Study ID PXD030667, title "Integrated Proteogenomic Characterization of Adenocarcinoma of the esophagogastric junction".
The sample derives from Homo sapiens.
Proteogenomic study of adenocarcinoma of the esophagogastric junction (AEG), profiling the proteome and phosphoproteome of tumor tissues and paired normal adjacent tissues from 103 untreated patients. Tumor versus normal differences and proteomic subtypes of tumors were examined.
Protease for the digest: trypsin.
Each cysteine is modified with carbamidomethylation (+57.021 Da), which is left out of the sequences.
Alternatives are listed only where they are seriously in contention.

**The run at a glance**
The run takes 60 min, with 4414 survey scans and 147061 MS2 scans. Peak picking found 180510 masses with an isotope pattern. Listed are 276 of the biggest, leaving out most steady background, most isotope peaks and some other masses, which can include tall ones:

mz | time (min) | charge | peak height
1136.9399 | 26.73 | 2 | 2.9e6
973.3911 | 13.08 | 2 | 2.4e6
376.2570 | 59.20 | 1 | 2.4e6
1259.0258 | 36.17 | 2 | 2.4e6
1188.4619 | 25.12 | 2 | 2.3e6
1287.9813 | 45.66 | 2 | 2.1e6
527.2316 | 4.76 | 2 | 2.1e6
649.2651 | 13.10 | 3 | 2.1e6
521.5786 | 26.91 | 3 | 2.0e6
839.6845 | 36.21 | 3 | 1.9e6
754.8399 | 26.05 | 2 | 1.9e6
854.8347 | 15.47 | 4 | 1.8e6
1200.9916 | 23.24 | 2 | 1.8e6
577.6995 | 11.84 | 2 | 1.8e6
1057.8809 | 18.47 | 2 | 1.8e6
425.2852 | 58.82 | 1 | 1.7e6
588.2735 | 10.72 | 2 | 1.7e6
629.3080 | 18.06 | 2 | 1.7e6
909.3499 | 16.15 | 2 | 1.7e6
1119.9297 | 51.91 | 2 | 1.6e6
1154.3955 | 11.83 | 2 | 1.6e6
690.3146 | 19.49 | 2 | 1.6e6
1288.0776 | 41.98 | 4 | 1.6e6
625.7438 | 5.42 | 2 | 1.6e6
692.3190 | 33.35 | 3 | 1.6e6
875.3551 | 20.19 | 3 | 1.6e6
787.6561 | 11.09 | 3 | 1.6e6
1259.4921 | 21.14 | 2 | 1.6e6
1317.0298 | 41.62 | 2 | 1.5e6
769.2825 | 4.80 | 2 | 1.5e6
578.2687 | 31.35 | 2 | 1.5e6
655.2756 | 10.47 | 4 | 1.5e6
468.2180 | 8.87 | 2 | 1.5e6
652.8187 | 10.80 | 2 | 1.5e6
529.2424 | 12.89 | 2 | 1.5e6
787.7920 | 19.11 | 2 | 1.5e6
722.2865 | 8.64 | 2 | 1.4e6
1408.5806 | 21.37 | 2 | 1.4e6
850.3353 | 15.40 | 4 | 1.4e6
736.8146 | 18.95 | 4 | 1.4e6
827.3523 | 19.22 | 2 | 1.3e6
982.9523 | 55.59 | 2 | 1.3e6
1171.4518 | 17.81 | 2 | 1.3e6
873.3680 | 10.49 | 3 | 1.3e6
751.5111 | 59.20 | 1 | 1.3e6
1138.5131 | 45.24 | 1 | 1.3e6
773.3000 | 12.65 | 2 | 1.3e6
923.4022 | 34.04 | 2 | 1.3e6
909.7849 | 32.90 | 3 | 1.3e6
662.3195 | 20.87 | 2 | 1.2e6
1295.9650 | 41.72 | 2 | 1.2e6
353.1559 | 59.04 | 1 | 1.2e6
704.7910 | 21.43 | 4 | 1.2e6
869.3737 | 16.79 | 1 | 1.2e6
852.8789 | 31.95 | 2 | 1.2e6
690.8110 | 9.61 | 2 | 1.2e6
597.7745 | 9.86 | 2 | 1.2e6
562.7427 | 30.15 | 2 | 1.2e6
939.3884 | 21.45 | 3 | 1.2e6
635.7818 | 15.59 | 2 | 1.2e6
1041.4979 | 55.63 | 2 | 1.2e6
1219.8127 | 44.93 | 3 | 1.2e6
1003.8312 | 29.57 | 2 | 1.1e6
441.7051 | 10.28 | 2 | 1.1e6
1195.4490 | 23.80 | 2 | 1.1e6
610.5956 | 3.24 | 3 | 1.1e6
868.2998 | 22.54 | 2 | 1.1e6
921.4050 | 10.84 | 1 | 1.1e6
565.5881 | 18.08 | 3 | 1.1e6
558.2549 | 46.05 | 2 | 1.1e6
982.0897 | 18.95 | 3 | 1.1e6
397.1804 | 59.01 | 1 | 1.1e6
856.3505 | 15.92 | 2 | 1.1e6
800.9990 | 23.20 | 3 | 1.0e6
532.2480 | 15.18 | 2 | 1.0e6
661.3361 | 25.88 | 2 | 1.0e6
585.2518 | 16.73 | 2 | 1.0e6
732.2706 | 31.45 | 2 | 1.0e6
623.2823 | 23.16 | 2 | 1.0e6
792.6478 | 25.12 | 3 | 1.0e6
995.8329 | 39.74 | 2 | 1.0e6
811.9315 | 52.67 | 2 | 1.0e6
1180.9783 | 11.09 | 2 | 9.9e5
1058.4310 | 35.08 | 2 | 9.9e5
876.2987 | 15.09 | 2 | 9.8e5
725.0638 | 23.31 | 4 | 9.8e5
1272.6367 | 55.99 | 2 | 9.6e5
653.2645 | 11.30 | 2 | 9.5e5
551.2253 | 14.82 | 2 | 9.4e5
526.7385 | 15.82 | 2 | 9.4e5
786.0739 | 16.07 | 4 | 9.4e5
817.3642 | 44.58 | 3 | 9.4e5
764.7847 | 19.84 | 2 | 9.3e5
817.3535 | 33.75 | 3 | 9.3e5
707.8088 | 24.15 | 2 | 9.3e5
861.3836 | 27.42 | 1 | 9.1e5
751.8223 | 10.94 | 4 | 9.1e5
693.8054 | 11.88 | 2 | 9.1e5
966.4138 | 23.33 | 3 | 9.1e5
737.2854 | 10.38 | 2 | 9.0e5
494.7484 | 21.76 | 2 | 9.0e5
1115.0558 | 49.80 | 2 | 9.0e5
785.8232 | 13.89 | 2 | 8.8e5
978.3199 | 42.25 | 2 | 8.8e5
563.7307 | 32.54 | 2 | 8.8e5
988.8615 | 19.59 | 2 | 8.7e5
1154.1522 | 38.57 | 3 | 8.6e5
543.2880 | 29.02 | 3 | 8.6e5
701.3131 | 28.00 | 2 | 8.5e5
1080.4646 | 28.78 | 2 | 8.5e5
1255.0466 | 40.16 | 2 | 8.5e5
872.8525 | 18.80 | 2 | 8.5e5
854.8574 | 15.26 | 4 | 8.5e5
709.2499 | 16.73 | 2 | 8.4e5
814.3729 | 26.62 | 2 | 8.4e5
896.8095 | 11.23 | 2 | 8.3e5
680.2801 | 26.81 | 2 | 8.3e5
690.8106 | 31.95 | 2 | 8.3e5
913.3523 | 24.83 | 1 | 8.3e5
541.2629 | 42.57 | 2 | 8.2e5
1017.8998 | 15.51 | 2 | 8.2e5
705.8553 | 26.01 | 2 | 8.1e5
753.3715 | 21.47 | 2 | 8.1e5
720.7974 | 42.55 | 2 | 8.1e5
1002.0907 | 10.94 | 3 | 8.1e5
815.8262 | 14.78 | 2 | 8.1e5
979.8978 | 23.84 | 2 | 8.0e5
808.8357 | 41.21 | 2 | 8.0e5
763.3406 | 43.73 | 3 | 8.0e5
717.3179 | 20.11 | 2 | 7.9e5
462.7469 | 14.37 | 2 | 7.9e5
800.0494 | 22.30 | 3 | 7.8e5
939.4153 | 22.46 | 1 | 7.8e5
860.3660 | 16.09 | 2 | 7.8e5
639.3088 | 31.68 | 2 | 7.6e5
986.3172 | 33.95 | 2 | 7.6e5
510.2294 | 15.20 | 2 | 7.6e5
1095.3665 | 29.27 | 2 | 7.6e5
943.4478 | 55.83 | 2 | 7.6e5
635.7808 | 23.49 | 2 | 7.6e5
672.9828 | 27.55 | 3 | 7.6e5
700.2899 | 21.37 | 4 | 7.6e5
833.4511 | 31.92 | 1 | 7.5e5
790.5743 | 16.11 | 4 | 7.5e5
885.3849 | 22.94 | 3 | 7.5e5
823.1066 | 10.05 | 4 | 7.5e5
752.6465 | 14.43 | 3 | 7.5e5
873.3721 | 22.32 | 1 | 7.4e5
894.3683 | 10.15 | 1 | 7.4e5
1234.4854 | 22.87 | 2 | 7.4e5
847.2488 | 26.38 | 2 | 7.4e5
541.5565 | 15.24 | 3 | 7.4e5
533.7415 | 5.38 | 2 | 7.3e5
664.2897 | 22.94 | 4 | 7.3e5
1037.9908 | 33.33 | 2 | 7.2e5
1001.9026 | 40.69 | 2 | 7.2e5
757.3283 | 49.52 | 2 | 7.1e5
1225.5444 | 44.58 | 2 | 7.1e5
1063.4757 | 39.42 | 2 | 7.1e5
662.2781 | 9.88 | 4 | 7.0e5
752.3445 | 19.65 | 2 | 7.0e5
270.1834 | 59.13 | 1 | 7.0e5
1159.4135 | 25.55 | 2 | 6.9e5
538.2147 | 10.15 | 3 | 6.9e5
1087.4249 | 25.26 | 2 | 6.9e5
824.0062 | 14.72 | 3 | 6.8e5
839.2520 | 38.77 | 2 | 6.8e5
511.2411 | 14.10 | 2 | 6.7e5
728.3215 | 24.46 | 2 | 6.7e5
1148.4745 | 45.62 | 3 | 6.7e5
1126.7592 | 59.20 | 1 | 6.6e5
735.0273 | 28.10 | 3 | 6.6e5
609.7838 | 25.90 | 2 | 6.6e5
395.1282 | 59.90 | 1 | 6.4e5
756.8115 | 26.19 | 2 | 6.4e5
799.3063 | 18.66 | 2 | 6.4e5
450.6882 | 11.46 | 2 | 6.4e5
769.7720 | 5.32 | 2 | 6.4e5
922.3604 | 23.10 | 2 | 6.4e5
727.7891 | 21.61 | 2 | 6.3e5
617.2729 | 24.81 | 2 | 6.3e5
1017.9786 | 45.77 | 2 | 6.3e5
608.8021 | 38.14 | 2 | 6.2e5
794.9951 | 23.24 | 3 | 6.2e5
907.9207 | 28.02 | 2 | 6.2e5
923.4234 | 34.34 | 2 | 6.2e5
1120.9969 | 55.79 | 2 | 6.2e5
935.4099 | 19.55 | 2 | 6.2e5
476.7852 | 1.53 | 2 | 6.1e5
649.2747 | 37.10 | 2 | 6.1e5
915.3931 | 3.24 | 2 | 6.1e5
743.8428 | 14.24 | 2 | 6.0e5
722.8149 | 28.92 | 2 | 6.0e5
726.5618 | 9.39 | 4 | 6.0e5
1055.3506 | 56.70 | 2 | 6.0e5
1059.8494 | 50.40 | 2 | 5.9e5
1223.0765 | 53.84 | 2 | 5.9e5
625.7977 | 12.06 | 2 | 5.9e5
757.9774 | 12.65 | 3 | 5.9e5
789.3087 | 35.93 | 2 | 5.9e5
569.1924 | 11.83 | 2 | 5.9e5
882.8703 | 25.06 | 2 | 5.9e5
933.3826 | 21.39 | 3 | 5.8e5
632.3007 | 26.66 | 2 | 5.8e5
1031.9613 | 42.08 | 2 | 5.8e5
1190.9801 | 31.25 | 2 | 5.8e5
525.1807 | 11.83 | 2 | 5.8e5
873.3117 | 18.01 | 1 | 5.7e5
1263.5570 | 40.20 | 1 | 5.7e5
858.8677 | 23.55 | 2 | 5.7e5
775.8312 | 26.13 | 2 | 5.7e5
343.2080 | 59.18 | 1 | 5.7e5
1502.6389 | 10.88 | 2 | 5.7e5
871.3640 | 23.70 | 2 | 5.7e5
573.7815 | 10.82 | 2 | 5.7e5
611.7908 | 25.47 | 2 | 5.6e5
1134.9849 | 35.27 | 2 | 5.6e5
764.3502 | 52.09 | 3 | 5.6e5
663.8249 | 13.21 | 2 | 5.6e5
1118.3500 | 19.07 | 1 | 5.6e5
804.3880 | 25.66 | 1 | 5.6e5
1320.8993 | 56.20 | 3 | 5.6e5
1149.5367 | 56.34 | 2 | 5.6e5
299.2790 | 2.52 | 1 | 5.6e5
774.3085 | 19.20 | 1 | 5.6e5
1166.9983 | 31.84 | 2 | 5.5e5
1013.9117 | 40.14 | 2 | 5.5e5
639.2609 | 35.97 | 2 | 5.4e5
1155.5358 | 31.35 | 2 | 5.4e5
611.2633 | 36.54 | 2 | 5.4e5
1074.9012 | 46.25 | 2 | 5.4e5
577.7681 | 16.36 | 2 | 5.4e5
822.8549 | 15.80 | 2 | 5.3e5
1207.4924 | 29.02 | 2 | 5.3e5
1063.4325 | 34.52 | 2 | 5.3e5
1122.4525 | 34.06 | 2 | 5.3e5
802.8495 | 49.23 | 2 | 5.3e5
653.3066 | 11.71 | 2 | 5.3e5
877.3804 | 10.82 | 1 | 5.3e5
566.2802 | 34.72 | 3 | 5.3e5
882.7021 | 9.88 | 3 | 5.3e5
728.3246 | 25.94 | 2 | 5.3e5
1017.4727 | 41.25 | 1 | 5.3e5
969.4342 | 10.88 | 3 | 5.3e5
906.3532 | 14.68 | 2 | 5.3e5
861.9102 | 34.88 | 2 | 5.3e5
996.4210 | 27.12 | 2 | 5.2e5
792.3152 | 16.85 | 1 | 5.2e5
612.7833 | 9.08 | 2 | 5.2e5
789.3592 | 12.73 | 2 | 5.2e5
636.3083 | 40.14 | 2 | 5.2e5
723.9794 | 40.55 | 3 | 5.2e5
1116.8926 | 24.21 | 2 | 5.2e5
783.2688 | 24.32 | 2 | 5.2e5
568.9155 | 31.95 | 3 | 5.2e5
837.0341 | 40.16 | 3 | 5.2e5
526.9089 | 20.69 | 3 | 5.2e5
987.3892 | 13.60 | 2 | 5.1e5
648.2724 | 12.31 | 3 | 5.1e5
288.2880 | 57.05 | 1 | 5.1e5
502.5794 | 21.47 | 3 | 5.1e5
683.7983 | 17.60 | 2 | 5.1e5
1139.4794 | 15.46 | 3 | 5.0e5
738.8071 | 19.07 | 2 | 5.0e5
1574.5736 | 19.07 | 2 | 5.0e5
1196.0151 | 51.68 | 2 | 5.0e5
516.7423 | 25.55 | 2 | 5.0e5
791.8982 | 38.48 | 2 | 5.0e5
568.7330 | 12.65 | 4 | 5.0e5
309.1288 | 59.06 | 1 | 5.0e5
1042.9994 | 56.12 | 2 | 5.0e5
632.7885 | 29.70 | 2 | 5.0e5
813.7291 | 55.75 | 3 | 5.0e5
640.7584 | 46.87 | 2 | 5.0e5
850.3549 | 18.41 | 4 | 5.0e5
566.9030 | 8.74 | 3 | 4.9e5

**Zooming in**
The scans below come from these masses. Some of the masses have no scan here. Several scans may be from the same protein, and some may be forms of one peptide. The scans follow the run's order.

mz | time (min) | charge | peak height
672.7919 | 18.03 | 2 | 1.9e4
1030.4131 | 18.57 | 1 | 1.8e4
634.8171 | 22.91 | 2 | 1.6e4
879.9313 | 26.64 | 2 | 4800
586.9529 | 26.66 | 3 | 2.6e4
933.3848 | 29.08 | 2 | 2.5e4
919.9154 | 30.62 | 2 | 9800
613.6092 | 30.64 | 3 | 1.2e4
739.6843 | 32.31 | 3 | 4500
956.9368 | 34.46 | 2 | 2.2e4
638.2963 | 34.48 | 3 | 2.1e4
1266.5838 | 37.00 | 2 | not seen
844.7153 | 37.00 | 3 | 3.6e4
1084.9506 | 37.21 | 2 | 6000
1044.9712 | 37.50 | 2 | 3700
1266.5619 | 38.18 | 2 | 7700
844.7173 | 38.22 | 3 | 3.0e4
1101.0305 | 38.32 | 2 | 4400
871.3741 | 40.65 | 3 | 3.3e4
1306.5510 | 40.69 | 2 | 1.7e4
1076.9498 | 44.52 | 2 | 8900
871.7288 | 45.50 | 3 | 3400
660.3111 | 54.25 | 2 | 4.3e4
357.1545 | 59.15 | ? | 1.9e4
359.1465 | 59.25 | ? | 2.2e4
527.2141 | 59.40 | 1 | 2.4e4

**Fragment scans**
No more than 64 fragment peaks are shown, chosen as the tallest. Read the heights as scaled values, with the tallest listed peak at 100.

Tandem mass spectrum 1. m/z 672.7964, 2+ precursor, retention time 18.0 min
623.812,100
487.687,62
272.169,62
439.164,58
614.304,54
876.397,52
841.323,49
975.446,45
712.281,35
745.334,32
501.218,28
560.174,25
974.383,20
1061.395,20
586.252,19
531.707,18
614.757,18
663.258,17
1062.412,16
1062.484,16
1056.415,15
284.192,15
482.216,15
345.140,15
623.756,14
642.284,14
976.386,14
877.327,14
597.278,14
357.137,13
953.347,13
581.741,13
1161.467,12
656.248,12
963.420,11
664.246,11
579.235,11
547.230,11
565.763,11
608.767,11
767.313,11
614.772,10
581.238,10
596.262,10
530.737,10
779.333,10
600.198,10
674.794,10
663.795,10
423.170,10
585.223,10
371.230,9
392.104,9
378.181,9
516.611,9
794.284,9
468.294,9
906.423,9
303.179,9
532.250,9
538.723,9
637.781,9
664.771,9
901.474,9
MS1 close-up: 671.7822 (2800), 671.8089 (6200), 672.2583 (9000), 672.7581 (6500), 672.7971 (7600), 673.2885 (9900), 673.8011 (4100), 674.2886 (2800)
Ions assigned:
y2: 272.169
y3: 439.164
y7: 877.327
y8: 974.383
y8 2+: 487.687
y9: 1061.395
b3: 284.192
b4: 371.230
b6 2+: 303.179
b9: 906.423
y6-H3PO4: 642.284
y7-H3PO4: 779.333
y8-H3PO4: 876.397
y9-H3PO4: 963.420
y9-H3PO4 2+: 482.216
y10-H3PO4: 1062.484
b10-H3PO4: 975.446
precursor-H3PO4 2+: 623.812
precursor-H2O 2+: 663.795
Proposed sequence: AIVSPHGDES[Phospho]PR, high, 99%
Protein: TAF6-like RNA polymerase II p300/CBP-associated factor-associated factor 65 kDa subunit 6L (TAF6L, Q9Y6J9)

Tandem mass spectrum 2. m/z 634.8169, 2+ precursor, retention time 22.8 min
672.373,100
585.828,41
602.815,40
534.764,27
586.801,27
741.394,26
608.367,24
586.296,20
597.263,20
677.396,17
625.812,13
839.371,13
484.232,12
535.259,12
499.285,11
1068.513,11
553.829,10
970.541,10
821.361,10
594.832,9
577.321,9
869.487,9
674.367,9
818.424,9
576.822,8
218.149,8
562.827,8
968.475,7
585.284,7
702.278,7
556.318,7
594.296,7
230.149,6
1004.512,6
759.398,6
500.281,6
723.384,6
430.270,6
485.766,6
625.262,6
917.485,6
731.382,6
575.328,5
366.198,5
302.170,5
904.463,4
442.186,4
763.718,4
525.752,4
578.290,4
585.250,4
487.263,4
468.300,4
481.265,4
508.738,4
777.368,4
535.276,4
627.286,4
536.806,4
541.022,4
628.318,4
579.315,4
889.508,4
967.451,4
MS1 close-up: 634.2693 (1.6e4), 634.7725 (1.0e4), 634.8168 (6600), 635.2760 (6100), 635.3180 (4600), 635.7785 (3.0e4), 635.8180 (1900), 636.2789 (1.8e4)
Ions assigned:
y2: 218.149
y5: 575.328
y6: 672.373
y7: 839.371
y8: 967.451
y8 2+: 484.232
y9: 1068.513
y9 2+: 534.764
b3: 302.170
b4: 430.270
b5: 597.263
b8: 904.463
y7-H3PO4: 741.394
y7-H2O: 821.361
y8-H3PO4: 869.487
y9-H3PO4: 970.541
y9-CH4SO: 1004.512
y9-H3PO4 2+: 485.766
y9-H2O 2+: 525.752
b5-H3PO4: 499.285
precursor-H3PO4 2+: 585.828
precursor-CH4SO 2+: 602.815
precursor-H2O 2+: 625.812
internal TK: 230.149
Proposed sequence: SITKS[Phospho]PPLM[Oxidation]AK, high, 99%
Protein: DENN domain-containing protein 4C (DENND4C, Q5VZ89)

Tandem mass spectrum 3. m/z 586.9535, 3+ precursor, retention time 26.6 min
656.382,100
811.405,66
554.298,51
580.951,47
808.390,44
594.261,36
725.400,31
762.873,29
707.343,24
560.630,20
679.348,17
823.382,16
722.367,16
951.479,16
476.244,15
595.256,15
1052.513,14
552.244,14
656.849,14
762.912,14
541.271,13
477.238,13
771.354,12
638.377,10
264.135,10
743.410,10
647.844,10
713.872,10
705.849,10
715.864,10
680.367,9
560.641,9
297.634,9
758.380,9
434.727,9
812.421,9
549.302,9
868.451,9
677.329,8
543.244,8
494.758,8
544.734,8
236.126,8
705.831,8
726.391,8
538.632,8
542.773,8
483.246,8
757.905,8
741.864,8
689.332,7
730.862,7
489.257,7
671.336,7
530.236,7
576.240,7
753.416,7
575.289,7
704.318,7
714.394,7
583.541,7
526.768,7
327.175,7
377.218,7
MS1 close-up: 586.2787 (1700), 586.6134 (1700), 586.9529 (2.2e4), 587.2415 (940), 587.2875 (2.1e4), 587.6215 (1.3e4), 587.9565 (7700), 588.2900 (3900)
Ions assigned:
y6: 656.382
y7: 823.382
y8: 951.479
y8 2+: 476.244
y9: 1052.513
y9 2+: 526.768
y14 2+: 762.873
y15 2+: 811.405
y15 3+: 541.271
b6: 594.261
b6 2+: 297.634
b7: 707.343
b8: 808.390
b10 2+: 552.244
b13 2+: 705.849
b14 2+: 771.354
y7-H3PO4: 725.400
b7-H2O: 689.332
b10-H2O 2+: 543.244
b13-H3PO4 2+: 656.849
b14-H3PO4 2+: 722.367
b15-H3PO4 2+: 757.905
a7: 679.348
precursor-H3PO4 3+: 554.298
precursor-H2O 3+: 580.951
Proposed sequence: HPTGNSITKS[Phospho]PPLMAK, high, 99%
Protein: DENN domain-containing protein 4C (DENND4C, Q5VZ89)

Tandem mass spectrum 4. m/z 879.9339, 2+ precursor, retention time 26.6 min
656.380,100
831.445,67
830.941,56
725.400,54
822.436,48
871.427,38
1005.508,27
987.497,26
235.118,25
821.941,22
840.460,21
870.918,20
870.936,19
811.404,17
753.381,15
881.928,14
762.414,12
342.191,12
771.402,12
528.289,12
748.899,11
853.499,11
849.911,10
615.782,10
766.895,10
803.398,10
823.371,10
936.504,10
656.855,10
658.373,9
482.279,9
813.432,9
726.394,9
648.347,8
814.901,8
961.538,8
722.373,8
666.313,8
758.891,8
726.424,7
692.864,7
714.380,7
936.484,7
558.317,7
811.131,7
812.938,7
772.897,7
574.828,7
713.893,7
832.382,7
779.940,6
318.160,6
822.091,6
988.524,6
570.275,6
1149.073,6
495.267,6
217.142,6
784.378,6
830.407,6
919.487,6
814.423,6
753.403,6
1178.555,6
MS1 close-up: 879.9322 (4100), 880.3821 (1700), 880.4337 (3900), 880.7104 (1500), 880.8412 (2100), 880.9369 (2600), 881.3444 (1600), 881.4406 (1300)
Same neutral mass as scan 3, in a different charge state and at about the same time. Shared peaks include scan 3's y6, y7 and y15 2+.
Ions assigned:
y6: 656.380
y7: 823.371
y15 2+: 811.404
b2: 235.118
b9: 936.484
y7-H3PO4: 725.400
y8-H3PO4: 853.499
y14-H3PO4 2+: 713.893
y15-H3PO4 2+: 762.414
b3-H2O: 318.160
b10-H3PO4: 1005.508
b13-H3PO4 2+: 656.855
b14-H3PO4 2+: 722.373
precursor-H3PO4 2+: 830.941
precursor-H2O 2+: 870.936
precursor-NH3 2+: 871.427
precursor-H3PO4 2+ 13C: 831.445
Proposed sequence: HPTGNSITKS[Phospho]PPLMAK, fairly high, 90%
Protein: DENN domain-containing protein 4C (DENND4C, Q5VZ89)

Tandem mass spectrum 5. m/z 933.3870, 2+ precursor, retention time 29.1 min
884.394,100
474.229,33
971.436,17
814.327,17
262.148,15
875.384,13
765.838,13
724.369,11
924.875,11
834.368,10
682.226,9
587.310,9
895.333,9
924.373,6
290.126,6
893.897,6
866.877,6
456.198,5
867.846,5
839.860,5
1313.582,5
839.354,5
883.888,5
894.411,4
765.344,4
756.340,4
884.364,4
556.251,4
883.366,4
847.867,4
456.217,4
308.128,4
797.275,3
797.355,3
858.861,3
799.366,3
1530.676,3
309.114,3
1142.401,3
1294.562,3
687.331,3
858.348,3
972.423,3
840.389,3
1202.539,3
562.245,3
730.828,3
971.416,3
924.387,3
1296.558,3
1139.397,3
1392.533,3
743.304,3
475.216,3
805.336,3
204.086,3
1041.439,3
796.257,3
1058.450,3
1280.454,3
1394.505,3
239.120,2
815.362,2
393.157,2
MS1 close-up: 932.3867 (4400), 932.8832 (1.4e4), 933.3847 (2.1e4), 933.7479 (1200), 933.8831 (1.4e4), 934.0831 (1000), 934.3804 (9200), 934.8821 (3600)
Ions assigned:
y2: 262.148
y4: 474.229
y5: 587.310
y6: 724.369
y7: 884.394
y8: 971.436
y11: 1313.582
y12 2+: 730.828
y13 2+: 814.327
b5: 682.226
b6: 796.257
b7: 895.333
b9: 1142.401
b11: 1392.533
y4-H2O: 456.217
y11-NH3: 1296.558
y13-H3PO4 2+: 765.344
y13-H2O 2+: 805.336
b3-H3PO4: 308.128
b7-H3PO4: 797.355
b11-H3PO4: 1294.562
precursor-H2O 2+: 924.387
precursor-NH3 2+: 924.875
Proposed sequence: THS[Phospho]FENVSCHLPDSR, fairly high, 95%
Protein: DENN domain-containing protein 4C (DENND4C, Q5VZ89)

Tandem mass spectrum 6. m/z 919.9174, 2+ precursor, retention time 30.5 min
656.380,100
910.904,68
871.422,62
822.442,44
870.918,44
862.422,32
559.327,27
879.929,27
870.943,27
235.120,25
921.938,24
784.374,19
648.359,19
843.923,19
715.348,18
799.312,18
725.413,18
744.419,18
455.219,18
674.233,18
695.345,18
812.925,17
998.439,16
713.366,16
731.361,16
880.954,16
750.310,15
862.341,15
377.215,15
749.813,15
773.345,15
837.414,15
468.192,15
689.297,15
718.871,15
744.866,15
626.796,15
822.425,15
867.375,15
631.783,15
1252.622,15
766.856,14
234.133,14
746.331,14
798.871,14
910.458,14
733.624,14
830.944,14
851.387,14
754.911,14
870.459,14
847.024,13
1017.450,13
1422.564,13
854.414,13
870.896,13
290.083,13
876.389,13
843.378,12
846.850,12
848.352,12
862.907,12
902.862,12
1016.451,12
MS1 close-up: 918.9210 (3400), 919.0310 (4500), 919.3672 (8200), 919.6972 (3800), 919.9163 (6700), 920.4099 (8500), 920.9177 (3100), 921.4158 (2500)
Against scan 4, the neutral mass is about 79.97 Da heavier. Shared peaks include scan 4's b2 and y6. Moved by the same mass, divided by the ion's charge: that scan's b9 to 1016.451, y15 2+ to 851.387.
Ions assigned:
y5: 559.327
y6: 656.380
y15 2+: 851.387
b2: 235.120
b6: 674.233
b9: 1016.451
b12 2+: 689.297
b15 2+: 846.850
y7-H3PO4: 725.413
b9-H2O: 998.439
precursor-H3PO4 2+: 870.918
precursor-H2O 2+: 910.904
precursor-H3PO4 2+ 13C: 871.422
b9 13C: 1017.450
Proposed sequence: HPTGNS[Phospho]ITKS[Phospho]PPLMAK, low, 50% / HPT[Phospho]GNSITKS[Phospho]PPLMAK, very low, 30% / HPTGNSIT[Phospho]KS[Phospho]PPLMAK, very low, 10%
The peaks do not settle the modification site.
Protein: DENN domain-containing protein 4C (DENND4C, Q5VZ89)

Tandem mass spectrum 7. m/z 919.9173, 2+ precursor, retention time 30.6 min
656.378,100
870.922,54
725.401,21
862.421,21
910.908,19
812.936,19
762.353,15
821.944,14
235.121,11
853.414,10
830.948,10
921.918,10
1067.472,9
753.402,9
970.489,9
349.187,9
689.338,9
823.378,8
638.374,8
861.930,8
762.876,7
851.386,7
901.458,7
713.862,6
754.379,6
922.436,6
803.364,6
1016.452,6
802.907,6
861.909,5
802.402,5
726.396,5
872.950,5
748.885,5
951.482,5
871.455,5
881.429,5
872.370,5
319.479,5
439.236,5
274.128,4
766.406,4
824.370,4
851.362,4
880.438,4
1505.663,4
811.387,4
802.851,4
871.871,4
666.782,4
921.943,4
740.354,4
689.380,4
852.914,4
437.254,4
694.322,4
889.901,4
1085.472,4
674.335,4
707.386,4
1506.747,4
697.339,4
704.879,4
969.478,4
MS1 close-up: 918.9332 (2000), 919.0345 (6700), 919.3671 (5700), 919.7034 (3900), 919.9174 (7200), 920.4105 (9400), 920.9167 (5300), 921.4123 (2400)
Compared with scan 4, the neutral mass is about 79.97 Da heavier. Recurring here: that scan's b2, y6 and y7. Moved by the same mass, divided by the ion's charge: scan 4's b9 to 1016.452, y15 2+ to 851.386.
Ions assigned:
y3: 349.187
y6: 656.378
y7: 823.378
y8: 951.482
y14 2+: 802.851
y15 2+: 851.386
b2: 235.121
b9: 1016.452
y7-H3PO4: 725.401
y14-H3PO4: 1506.747
y15-H3PO4 2+: 802.402
b7-H3PO4: 689.338
b10-H3PO4: 1085.472
b14-H3PO4 2+: 762.353
precursor-H3PO4 2+: 870.922
precursor-H2O 2+: 910.908
internal PPLM: 439.236
y15-H3PO4 2+ 13C: 802.907
Proposed sequence: HPTGNS[Phospho]ITKS[Phospho]PPLMAK, low, 60% / HPT[Phospho]GNSITKS[Phospho]PPLMAK, very low, 30% / HPTGNSIT[Phospho]KS[Phospho]PPLMAK, very low, 5%
The peaks do not settle the modification site.
Protein: DENN domain-containing protein 4C (DENND4C, Q5VZ89)

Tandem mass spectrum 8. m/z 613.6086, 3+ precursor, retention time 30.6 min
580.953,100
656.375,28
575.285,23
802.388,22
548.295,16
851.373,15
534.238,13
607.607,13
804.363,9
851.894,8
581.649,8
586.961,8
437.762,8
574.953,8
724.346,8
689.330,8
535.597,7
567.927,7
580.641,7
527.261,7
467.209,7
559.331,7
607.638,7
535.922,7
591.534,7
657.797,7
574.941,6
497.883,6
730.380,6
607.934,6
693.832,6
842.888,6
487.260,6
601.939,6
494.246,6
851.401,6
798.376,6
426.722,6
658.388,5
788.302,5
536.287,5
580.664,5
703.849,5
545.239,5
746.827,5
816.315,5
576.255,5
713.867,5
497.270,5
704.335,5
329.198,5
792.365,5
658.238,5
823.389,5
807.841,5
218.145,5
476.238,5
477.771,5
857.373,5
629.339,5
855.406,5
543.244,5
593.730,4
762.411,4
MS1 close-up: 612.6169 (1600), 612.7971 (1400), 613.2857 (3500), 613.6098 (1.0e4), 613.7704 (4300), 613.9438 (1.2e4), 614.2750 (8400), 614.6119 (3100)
Ions assigned:
y5: 559.331
y6: 656.375
y7: 823.389
y8 2+: 476.238
y15 2+: 851.401
y9-H3PO4 2+: 477.771
y11-H2O 2+: 657.797
y15-H3PO4 2+: 802.388
y15-NH3 2+: 842.888
b6-H3PO4: 576.255
b7-H3PO4: 689.330
b10-H3PO4 2+: 543.244
precursor-H3PO4 3+: 580.953
precursor-H2O 3+: 607.607
precursor-NH3 3+: 607.934
Proposed sequence: HPTGNS[Phospho]ITKS[Phospho]PPLMAK, low, 50% / HPTGNSIT[Phospho]KS[Phospho]PPLMAK, very low, 30% / HPT[Phospho]GNSITKS[Phospho]PPLMAK, very low, 10%
The peaks do not settle the modification site.
Protein: DENN domain-containing protein 4C (DENND4C, Q5VZ89)

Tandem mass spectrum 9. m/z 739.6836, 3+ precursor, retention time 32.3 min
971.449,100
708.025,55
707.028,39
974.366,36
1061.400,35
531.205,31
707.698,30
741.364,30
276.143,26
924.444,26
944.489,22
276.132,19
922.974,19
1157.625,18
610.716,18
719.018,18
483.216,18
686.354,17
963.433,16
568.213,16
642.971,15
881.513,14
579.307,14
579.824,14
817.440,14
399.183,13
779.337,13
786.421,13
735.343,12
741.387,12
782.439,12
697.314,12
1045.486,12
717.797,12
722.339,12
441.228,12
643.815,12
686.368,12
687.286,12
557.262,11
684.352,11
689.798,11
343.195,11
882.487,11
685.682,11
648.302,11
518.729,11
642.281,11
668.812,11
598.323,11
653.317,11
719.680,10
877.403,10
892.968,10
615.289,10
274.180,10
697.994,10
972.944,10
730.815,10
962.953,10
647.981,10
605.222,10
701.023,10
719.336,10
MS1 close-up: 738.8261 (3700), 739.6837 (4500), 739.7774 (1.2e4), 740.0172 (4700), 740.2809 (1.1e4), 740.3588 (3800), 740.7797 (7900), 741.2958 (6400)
Ions assigned:
y4: 568.213
y8: 974.366
y9: 1061.400
y9 2+: 531.205
y18 2+: 971.449
b2: 276.143
b7: 786.421
b9: 944.489
y6-H3PO4: 642.281
y7-H3PO4: 779.337
y9-H3PO4: 963.433
y18-NH3 2+: 962.953
b18-H3PO4 2+: 924.444
precursor-H3PO4 3+: 707.028
internal QLT: 343.195
internal PQLTAS: 598.323
Proposed sequence: KM[Oxidation]PQLTASAIVSPHGDES[Phospho]PR, fairly high, 90%
Protein: TAF6-like RNA polymerase II p300/CBP-associated factor-associated factor 65 kDa subunit 6L (TAF6L, Q9Y6J9)

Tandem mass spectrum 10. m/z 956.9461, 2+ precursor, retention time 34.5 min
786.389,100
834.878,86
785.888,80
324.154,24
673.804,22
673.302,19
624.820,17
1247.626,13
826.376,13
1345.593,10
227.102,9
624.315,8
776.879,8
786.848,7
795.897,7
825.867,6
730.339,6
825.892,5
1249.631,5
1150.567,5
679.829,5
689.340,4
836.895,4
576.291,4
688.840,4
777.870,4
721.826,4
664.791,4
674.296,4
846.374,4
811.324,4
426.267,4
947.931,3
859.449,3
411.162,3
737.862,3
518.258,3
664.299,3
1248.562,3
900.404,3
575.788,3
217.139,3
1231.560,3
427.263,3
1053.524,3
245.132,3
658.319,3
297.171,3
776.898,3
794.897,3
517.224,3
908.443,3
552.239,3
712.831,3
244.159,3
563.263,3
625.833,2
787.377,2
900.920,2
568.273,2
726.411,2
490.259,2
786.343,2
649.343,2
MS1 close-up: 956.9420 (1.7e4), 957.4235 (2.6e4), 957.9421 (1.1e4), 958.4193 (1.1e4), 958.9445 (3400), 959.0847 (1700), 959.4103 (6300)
Ions assigned:
y3: 411.162
y11: 1248.562
y12: 1345.593
y12 2+: 673.302
y14 2+: 786.343
y15 2+: 834.878
y16 2+: 900.404
b2: 245.132
b5: 568.273
b8: 859.449
y4-H3PO4: 426.267
y7-H3PO4: 726.411
y10-H3PO4: 1053.524
y11-H3PO4: 1150.567
y11-H3PO4 2+: 575.788
y12-H3PO4: 1247.626
y12-H3PO4 2+: 624.315
y12-H2O 2+: 664.299
y12-NH3 2+: 664.791
y13-H3PO4 2+: 688.840
y15-H3PO4 2+: 785.888
y15-H2O 2+: 825.867
y15-NH3 2+: 826.376
b15-H3PO4 2+: 786.389
a2: 217.139
precursor-H2O 2+: 947.931
internal PE: 227.102
internal PPE: 324.154
internal PPEPP: 518.258
y11-H3PO4 2+ 13C: 576.291
y12 2+ 13C: 673.804
y13-H3PO4 2+ 13C: 689.340
Proposed sequence: IMPPEPPPDDGKDLS[Phospho]PK, high, 99%
Protein: DENN domain-containing protein 4C (DENND4C, Q5VZ89)

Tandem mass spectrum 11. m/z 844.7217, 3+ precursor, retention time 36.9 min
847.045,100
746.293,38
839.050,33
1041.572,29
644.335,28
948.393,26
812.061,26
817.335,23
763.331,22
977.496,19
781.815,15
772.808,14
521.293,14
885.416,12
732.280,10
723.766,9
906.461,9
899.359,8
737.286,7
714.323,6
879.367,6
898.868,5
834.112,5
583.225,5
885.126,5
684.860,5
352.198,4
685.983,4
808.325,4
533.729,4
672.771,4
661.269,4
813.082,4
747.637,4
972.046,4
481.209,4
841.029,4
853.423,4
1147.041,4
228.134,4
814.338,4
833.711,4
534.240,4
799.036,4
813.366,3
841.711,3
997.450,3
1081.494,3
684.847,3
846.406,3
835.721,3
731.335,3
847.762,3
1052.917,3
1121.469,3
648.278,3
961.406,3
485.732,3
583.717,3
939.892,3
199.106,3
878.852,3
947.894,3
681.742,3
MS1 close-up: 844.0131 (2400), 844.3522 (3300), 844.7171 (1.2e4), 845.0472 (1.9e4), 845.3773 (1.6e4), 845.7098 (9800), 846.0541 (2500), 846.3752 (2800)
Ions assigned:
y10: 1041.572
y10 2+: 521.293
y13 2+: 684.860
y16 2+: 885.416
y22 3+: 799.036
b7: 763.331
b9: 997.450
b13 2+: 746.293
b16 2+: 878.852
y20-H2O 2+: 1081.494
b10-H3PO4 2+: 533.729
b12-H2O 2+: 672.771
b13-H2O 2+: 737.286
precursor-H3PO4 3+: 812.061
precursor-NH3 3+: 839.050
Proposed sequence: HSQPSPEPHS[Phospho]PTEPPAWGSSIVK, low, 60%
Protein: DENN domain-containing protein 4C (DENND4C, Q5VZ89), if the peptide is right

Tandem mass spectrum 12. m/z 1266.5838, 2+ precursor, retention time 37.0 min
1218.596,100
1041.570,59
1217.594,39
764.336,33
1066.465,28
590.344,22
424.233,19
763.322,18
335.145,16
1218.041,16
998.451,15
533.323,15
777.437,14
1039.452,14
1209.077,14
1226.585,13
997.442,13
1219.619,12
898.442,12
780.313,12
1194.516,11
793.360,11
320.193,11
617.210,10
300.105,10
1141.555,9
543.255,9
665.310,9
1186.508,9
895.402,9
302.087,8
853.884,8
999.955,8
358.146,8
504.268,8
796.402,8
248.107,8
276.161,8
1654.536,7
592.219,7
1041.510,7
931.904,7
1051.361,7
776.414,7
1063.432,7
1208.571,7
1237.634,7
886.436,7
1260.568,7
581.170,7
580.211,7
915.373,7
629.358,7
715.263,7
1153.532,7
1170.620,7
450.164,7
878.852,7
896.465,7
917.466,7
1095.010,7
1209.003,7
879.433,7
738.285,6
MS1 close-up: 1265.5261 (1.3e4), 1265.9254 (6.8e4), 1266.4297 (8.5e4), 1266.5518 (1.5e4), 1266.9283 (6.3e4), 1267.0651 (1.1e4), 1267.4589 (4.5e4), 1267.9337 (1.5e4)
Ions assigned:
y5: 533.323
y6: 590.344
y7: 776.414
y10: 1041.570
y11: 1170.620
y18 2+: 998.451
b7: 763.322
b9: 997.442
b16 2+: 878.852
y20-H3PO4 2+: 1041.510
b3-H2O: 335.145
b10-H3PO4: 1066.465
b21-H3PO4 2+: 1095.010
precursor-H3PO4 2+: 1217.594
Proposed sequence: HSQPSPEPHS[Phospho]PTEPPAWGSSIVK, fairly high, 85% / HSQPSPEPHSPT[Phospho]EPPAWGSSIVK, very low, 5%
The peaks do not settle the modification site.
Protein: DENN domain-containing protein 4C (DENND4C, Q5VZ89)

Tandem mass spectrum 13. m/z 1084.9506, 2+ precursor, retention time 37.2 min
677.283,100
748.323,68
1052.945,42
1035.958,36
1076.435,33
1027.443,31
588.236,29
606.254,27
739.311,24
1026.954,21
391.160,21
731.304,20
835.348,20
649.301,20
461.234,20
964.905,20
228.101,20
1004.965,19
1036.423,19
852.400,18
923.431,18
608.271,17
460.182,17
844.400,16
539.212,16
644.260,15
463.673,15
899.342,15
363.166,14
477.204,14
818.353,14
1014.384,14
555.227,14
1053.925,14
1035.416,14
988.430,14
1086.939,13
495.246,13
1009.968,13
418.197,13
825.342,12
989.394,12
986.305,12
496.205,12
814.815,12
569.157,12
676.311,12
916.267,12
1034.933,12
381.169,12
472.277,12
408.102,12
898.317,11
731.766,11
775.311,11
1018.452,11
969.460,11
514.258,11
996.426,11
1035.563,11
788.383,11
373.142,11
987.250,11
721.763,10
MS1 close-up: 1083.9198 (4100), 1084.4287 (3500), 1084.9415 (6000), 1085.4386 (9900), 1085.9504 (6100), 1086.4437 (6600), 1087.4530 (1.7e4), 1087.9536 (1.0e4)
Ions assigned:
y5: 461.234
y6: 608.271
y7: 739.311
y8: 852.400
y9: 923.431
b8: 899.342
precursor-H3PO4 2+: 1035.958
precursor-CH4SO 2+: 1052.945
precursor-NH3 2+: 1076.435
Proposed sequence: KSSLDSNS[Phospho]SEMAIMM[Oxidation]GADAK, very low, 20% / KSSLDSNSS[Phospho]EMAIMM[Oxidation]GADAK, very low, 20% / KSSLDS[Phospho]NSSEMAIMM[Oxidation]GADAK, very low, 20% / KS[Phospho]SLDSNSSEMAIMM[Oxidation]GADAK, very low, 15%
The peaks do not settle the modification site.
Protein: DENN domain-containing protein 4C (DENND4C, Q5VZ89), if the peptide is right

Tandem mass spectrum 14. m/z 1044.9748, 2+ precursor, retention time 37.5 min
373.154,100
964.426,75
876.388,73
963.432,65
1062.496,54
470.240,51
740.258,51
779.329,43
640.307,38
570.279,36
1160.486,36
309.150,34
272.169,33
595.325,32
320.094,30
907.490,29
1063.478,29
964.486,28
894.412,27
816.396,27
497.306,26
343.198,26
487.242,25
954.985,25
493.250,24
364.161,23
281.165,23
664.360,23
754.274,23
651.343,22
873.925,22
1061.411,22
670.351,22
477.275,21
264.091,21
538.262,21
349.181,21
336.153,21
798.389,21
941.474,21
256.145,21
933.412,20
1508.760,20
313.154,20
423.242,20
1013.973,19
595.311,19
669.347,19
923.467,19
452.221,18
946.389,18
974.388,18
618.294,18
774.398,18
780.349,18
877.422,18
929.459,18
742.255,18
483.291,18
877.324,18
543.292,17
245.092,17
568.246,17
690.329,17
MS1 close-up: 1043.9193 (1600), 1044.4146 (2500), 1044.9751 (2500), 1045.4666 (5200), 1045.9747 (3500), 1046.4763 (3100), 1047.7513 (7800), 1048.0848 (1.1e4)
Compared with scan 9, this peptide measures about 128.09 Da lighter. Shared peaks include scan 9's y8 and y9. Shifted by that mass: that scan's b9 to 816.396 (b8 here).
Ions assigned:
y2: 272.169
y6: 740.258
y7: 877.324
y8: 974.388
y9: 1061.411
y10: 1160.486
b2: 245.092
b3: 373.154
b8: 816.396
b9: 929.459
y4-H3PO4: 470.240
y7-H3PO4: 779.329
y8-H3PO4: 876.388
y9-H3PO4: 963.432
y10-H3PO4: 1062.496
y17-H3PO4 2+: 873.925
b6-H2O: 640.307
b8-H2O: 798.389
internal QLT: 343.198
Proposed sequence: M[Oxidation]PQLTASAIVSPHGDES[Phospho]PR, high, 99%
Protein: TAF6-like RNA polymerase II p300/CBP-associated factor-associated factor 65 kDa subunit 6L (TAF6L, Q9Y6J9)

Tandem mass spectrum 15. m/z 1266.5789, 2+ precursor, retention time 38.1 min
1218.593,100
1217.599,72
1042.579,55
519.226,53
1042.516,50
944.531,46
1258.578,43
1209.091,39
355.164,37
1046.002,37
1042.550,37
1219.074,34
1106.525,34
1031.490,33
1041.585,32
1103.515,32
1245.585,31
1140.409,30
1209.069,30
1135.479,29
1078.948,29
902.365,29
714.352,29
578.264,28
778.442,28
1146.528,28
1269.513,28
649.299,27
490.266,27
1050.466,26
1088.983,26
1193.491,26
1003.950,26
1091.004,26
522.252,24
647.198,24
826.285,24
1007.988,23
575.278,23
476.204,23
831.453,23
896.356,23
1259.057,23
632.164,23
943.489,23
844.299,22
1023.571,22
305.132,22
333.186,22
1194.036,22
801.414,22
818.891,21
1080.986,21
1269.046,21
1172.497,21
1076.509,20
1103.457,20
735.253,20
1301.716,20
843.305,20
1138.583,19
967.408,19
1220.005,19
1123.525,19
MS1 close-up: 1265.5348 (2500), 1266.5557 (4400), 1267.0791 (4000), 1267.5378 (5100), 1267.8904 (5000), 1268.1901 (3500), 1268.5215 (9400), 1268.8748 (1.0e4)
Ions assigned:
y9: 944.531
y10: 1041.585
b7: 843.305
y10-H2O: 1023.571
b5-H3PO4: 519.226
b7-NH3: 826.285
b20-NH3 2+: 1078.948
b21-NH3 2+: 1135.479
precursor-H3PO4 2+: 1217.599
Proposed sequence: HSQPS[Phospho]PEPHSPTEPPAWGSSIVK, very low, 30% / HS[Phospho]QPSPEPHSPTEPPAWGSSIVK, very low, 20% / S[Phospho]IPLKMCYVTRSMALADPENR, very low, 15% / HSQPSPEPHS[Phospho]PTEPPAWGSSIVK, very low, 10%
Protein: DENN domain-containing protein 4C (DENND4C, Q5VZ89), if the peptide is right

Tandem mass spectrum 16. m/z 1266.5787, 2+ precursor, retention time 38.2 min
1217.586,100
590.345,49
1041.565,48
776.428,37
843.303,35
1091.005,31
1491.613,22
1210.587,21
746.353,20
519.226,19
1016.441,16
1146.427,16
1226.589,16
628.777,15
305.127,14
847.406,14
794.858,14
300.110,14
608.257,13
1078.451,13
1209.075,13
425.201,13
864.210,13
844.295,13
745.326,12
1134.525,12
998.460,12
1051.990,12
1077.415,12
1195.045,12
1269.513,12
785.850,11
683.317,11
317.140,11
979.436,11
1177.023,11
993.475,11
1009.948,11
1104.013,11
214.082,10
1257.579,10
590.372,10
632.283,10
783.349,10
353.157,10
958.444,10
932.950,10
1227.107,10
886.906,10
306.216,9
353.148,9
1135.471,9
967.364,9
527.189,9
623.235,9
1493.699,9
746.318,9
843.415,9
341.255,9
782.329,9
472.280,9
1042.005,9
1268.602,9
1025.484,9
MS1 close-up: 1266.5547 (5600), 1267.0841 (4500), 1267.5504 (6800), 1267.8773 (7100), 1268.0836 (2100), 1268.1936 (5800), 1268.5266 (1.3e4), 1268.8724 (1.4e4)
Same precursor as scan 12. A modification may sit on another residue here, which would move the fragments between the two sites. Recurring here: scan 12's y6, y7 and y10.
Ions assigned:
y6: 590.345
y7: 776.428
y10: 1041.565
b3: 353.157
b7: 843.303
b9: 1077.415
b13: 1491.613
y3-H2O: 341.255
b5-H3PO4: 519.226
b7-H3PO4: 745.326
b9-H3PO4: 979.436
b10-H2O: 1146.427
b20-H2O 2+: 1078.451
b21-NH3 2+: 1135.471
precursor-H3PO4 2+: 1217.586
precursor-H2O 2+: 1257.579
internal PTEP: 425.201
Proposed sequence: HSQPS[Phospho]PEPHSPTEPPAWGSSIVK, fairly high, 85%
Protein: DENN domain-containing protein 4C (DENND4C, Q5VZ89)

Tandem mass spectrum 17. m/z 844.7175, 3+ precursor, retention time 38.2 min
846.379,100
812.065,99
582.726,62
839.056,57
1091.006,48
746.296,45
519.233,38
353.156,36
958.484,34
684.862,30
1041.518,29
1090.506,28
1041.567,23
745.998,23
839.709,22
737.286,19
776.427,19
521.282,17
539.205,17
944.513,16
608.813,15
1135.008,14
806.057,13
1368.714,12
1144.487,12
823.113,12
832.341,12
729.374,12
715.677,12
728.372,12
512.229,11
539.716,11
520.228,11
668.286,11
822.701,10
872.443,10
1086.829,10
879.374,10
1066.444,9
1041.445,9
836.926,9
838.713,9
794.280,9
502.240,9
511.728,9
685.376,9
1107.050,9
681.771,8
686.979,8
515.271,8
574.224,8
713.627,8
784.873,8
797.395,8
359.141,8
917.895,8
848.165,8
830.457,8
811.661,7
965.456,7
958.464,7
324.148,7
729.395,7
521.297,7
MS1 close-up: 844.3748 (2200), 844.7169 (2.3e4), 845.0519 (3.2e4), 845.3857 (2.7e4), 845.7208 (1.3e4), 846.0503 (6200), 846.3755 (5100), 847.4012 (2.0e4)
Same neutral mass as scan 16, at another charge and at about the same time. Recurring here: that scan's b3, y7 and y10.
Ions assigned:
y7: 776.427
y9: 944.513
y10: 1041.567
y10 2+: 521.297
y13: 1368.714
y13 2+: 684.862
y14 2+: 728.372
y18 2+: 958.484
y20 2+: 1090.506
b3: 353.156
b9 2+: 539.205
b10 2+: 582.726
b12 2+: 681.771
b13 2+: 746.296
y16-NH3 2+: 836.926
y20-H3PO4 2+: 1041.518
b5-H3PO4: 519.233
b13-H2O 2+: 737.286
precursor-H3PO4 3+: 812.065
precursor-H2O 3+: 838.713
precursor-NH3 3+: 839.056
y20 2+ 13C: 1091.006
Proposed sequence: HSQPS[Phospho]PEPHSPTEPPAWGSSIVK, fairly high, 90%
Protein: DENN domain-containing protein 4C (DENND4C, Q5VZ89)

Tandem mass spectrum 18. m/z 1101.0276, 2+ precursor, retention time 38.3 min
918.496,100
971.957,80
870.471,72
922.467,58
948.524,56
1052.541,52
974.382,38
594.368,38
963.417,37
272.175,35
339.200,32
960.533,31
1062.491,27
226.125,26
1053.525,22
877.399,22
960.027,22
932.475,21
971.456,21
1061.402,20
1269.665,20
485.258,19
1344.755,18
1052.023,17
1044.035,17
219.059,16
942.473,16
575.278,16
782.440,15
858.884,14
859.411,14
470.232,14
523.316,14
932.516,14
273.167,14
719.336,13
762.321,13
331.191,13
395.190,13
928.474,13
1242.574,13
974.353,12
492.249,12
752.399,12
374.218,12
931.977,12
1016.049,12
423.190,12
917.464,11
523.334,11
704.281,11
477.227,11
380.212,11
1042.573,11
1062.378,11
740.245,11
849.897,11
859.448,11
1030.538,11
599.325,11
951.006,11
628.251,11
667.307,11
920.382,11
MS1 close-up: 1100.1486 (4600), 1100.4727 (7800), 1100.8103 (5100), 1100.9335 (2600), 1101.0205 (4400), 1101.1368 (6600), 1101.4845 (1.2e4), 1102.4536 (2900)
Relative to scan 9, the neutral mass is about 15.99 Da lighter. Shared peaks include scan 9's y8, y9 and y18 2+.
Ions assigned:
y2: 272.175
y8: 974.382
y9: 1061.402
y16 2+: 858.884
y18 2+: 971.456
b4: 485.258
b9: 928.474
y4-H3PO4: 470.232
y9-H3PO4: 963.417
y10-H3PO4: 1062.491
y16-H2O 2+: 849.897
y18-H3PO4 2+: 922.467
b7-H2O: 752.399
precursor-H3PO4 2+: 1052.023
internal PQL: 339.200
Proposed sequence: KMPQLTASAIVSPHGDES[Phospho]PR, fairly high, 90%
Protein: TAF6-like RNA polymerase II p300/CBP-associated factor-associated factor 65 kDa subunit 6L (TAF6L, Q9Y6J9)

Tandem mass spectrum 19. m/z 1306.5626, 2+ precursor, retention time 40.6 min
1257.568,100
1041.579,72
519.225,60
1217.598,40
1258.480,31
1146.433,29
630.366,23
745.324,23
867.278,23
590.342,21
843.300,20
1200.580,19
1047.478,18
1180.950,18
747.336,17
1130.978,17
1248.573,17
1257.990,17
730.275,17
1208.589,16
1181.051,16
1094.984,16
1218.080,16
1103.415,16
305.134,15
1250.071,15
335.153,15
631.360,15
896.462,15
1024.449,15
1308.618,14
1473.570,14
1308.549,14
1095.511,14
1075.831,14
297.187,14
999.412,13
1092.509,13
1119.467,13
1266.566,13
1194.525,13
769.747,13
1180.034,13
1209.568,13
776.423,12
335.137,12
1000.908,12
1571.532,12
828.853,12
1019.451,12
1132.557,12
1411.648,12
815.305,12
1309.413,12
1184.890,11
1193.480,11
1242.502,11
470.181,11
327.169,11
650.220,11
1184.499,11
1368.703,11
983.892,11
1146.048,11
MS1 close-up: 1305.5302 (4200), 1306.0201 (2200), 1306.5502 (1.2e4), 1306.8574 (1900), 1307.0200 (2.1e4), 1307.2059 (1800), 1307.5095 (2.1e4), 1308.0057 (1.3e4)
Compared with scan 12, this peptide measures about 79.96 Da heavier. The peaks in common include scan 12's y6, y7 and y10.
Ions assigned:
y6: 590.342
y7: 776.423
y10: 1041.579
y13: 1368.703
y21 2+: 1194.525
b7: 843.300
b13: 1571.532
b3-H2O: 335.137
b5-H3PO4: 519.225
b7-H3PO4: 745.324
b10-H3PO4: 1146.433
b13-H3PO4: 1473.570
b22-H3PO4 2+: 1184.499
a7: 815.305
precursor-H3PO4 2+: 1257.568
Proposed sequence: HSQPS[Phospho]PEPHS[Phospho]PTEPPAWGSSIVK, medium, 70% / HS[Phospho]QPSPEPHS[Phospho]PTEPPAWGSSIVK, very low, 15%
The peaks do not settle the modification site.
Protein: DENN domain-containing protein 4C (DENND4C, Q5VZ89)

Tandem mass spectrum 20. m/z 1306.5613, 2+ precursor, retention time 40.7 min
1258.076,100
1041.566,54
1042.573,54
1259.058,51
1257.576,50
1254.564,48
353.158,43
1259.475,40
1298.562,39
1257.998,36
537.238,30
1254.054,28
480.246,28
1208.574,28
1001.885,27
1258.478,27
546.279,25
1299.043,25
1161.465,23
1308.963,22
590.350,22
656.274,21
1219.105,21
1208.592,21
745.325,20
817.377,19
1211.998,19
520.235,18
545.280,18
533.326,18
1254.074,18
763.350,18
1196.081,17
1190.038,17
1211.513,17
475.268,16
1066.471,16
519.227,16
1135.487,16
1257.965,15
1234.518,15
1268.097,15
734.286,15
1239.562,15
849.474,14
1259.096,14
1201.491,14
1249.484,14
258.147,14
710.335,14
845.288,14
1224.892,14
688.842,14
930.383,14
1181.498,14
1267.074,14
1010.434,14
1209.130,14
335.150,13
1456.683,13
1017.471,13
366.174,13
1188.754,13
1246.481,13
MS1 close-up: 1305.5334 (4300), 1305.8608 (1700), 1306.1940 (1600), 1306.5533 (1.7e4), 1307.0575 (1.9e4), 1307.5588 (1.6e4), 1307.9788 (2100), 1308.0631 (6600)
Relative to scan 12, this peptide measures about 79.95 Da heavier. Recurring here: scan 12's y5, y6 and y10.
Ions assigned:
y5: 533.326
y6: 590.350
y10: 1041.566
b3: 353.158
b5: 537.238
b7: 763.350
b3-H2O: 335.150
b5-H2O: 519.227
b7-H2O: 745.325
b10-H3PO4: 1066.471
precursor-H3PO4 2+: 1257.576
y10 13C: 1042.573
precursor-H3PO4 2+ 13C: 1258.076
Proposed sequence: HSQPSPEPHS[Phospho]PT[Phospho]EPPAWGSSIVK, fairly high, 85%
Protein: DENN domain-containing protein 4C (DENND4C, Q5VZ89)

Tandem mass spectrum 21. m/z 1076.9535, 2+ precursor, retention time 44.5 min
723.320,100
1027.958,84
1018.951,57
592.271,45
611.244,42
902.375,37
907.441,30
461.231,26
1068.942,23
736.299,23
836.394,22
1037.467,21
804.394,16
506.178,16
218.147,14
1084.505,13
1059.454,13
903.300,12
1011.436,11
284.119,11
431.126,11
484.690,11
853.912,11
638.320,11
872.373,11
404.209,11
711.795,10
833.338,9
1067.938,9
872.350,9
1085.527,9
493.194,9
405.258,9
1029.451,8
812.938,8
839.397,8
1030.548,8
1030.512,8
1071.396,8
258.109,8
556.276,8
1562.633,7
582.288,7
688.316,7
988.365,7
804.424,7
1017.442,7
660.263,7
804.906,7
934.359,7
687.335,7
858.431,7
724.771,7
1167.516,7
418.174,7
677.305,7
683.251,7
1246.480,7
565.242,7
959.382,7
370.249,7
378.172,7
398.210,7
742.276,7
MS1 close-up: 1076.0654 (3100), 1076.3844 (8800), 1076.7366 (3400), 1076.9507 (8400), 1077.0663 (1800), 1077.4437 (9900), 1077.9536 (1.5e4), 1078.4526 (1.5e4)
Ions assigned:
y2: 218.147
y4: 404.209
y5: 461.231
y6: 592.271
y7: 723.320
y8: 836.394
y9: 907.441
y11: 1167.516
b5: 611.244
b11: 1246.480
b10-H3PO4: 1017.442
b18-H2O 2+: 959.382
precursor-H3PO4 2+: 1027.958
precursor-H2O 2+: 1067.938
internal ADA: 258.109
Proposed sequence: KS[Phospho]SLDSNSSEMAIMMGADAK, low, 45% / KSS[Phospho]LDSNSSEMAIMMGADAK, very low, 35% / KSSLDSNSS[Phospho]EMAIMMGADAK, very low, 5% / KSSLDS[Phospho]NSSEMAIMMGADAK, very low, 5%
The peaks do not settle the modification site.
Protein: DENN domain-containing protein 4C (DENND4C, Q5VZ89)

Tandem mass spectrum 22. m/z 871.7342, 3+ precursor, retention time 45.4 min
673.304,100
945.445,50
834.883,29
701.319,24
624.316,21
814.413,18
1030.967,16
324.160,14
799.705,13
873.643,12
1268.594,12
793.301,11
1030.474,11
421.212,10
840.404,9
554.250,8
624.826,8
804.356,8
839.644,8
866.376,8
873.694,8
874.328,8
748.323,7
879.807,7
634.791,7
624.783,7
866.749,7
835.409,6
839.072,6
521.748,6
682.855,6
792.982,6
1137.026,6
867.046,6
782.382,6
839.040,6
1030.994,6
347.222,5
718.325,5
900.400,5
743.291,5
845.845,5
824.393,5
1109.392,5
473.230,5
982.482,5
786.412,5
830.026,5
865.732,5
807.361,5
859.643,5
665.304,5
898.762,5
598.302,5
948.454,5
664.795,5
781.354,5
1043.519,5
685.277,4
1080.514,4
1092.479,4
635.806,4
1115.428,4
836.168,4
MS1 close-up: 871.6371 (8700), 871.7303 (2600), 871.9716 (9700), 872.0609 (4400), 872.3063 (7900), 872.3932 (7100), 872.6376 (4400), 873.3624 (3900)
Compared with scan 10, this peptide measures about 700.30 Da heavier. Recurring here: that scan's y12 2+, y15 2+ and y16 2+. Shifted by that mass: scan 10's b2 to 945.445 (b8 here), b5 to 1268.594 (b11 here).
Ions assigned:
y7: 824.393
y11 2+: 624.783
y12 2+: 673.304
y15 2+: 834.883
y16 2+: 900.400
y18 2+: 1030.474
y21 3+: 799.705
b5: 554.250
b6: 701.319
b7: 814.413
b8: 945.445
b8 2+: 473.230
b9 2+: 521.748
b11: 1268.594
b11 2+: 634.791
y7-NH3: 807.361
y12-H3PO4 2+: 624.316
y12-NH3 2+: 664.795
a7: 786.412
precursor-H3PO4 3+: 839.072
precursor-H2O 3+: 865.732
y18 2+ 13C: 1030.967
Proposed sequence: SEHTVFIMPPEPPPDDGKDLS[Phospho]PK, fairly high, 90%
Protein: DENN domain-containing protein 4C (DENND4C, Q5VZ89)

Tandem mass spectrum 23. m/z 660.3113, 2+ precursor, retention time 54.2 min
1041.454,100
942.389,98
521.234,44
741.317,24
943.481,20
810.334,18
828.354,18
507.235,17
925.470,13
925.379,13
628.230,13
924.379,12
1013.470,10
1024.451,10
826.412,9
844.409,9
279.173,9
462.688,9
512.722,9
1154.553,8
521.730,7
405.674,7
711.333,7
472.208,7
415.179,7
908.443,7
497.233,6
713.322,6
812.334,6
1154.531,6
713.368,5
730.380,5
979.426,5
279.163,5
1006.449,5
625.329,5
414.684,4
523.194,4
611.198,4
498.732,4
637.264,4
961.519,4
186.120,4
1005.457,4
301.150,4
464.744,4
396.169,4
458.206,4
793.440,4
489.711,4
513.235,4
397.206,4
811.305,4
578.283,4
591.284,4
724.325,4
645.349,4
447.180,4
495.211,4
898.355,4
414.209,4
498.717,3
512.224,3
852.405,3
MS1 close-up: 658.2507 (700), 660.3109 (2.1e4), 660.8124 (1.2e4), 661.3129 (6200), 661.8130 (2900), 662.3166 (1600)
Ions assigned:
y2: 279.173
b6: 628.230
b7: 741.317
b8: 828.354
b8 2+: 414.684
b9: 942.389
b10: 1041.454
b10 2+: 521.234
b11: 1154.553
b5-H2O: 523.194
b6-NH3: 611.198
b8-H3PO4: 730.380
b8-H2O: 810.334
b8-H2O 2+: 405.674
b9-H3PO4: 844.409
b9-H2O: 924.379
b9-NH3: 925.379
b9-H2O 2+: 462.688
b10-H3PO4: 943.481
b10-NH3: 1024.451
b10-H2O 2+: 512.224
b10-NH3 2+: 512.722
a7: 713.322
a10: 1013.470
internal SNV: 301.150
Proposed sequence: KSS[Phospho]TGSISNVLF, low, 45% / KS[Phospho]STGSISNVLF, very low, 30% / KSST[Phospho]GSISNVLF, very low, 10% / KSSTGS[Phospho]ISNVLF, very low, 10%
The peaks do not settle the modification site.
Protein: DENN domain-containing protein 4C (DENND4C, Q5VZ89)

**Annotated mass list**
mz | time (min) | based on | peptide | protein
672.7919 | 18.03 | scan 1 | AIVSPHGDES[Phospho]PR | TAF6L
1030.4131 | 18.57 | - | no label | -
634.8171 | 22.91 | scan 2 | SITKS[Phospho]PPLM[Oxidation]AK | DENND4C
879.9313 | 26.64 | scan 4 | HPTGNSITKS[Phospho]PPLMAK | DENND4C
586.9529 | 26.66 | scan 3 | HPTGNSITKS[Phospho]PPLMAK | DENND4C
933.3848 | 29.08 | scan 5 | THS[Phospho]FENVSCHLPDSR | DENND4C
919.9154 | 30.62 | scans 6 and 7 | HPTGNS[Phospho]ITKS[Phospho]PPLMAK (site uncertain) | DENND4C
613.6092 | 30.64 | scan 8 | HPTGNS[Phospho]ITKS[Phospho]PPLMAK (site uncertain) | DENND4C
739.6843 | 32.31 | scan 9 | KM[Oxidation]PQLTASAIVSPHGDES[Phospho]PR | TAF6L
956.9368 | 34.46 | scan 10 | IMPPEPPPDDGKDLS[Phospho]PK | DENND4C
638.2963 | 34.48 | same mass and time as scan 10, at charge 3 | IMPPEPPPDDGKDLS[Phospho]PK | DENND4C
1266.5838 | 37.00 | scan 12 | HSQPSPEPHS[Phospho]PTEPPAWGSSIVK (site uncertain) | DENND4C
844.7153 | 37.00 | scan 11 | HSQPSPEPHS[Phospho]PTEPPAWGSSIVK (uncertain) | DENND4C, if the peptide is right
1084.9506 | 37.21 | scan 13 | KSSLDSNS[Phospho]SEMAIMM[Oxidation]GADAK (only a guess) | DENND4C, if the peptide is right
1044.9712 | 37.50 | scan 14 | M[Oxidation]PQLTASAIVSPHGDES[Phospho]PR | TAF6L
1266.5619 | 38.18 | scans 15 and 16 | HSQPS[Phospho]PEPHSPTEPPAWGSSIVK | DENND4C
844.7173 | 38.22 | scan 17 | HSQPS[Phospho]PEPHSPTEPPAWGSSIVK | DENND4C
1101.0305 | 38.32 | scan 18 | KMPQLTASAIVSPHGDES[Phospho]PR | TAF6L
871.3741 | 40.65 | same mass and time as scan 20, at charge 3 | HSQPSPEPHS[Phospho]PT[Phospho]EPPAWGSSIVK | DENND4C
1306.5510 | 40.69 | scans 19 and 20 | HSQPSPEPHS[Phospho]PT[Phospho]EPPAWGSSIVK | DENND4C
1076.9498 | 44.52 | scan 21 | KS[Phospho]SLDSNSSEMAIMMGADAK (site uncertain) | DENND4C
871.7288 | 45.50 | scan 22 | SEHTVFIMPPEPPPDDGKDLS[Phospho]PK | DENND4C
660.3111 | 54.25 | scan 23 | KSS[Phospho]TGSISNVLF (site uncertain) | DENND4C
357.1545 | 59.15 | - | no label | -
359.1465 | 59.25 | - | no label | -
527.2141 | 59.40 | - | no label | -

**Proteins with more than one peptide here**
- Scans 1, 9, 14 and 18: 3 peptides of TAF6-like RNA polymerase II p300/CBP-associated factor-associated factor 65 kDa subunit 6L (TAF6L, Q9Y6J9). These scans cover residues 484-503 of its 622 residues.
- Scans 2, 3, 4, 5, 6, 7, 8, 10, 12, 16, 17, 19, 20, 21, 22 and 23: 8 peptides of DENN domain-containing protein 4C (DENND4C, Q5VZ89). These scans cover residues 683-705, 732-747, 964-986, 998-1009, 1059-1078 and 1097-1111 of its 1909 residues. Scans 11, 13 and 15 may belong here too.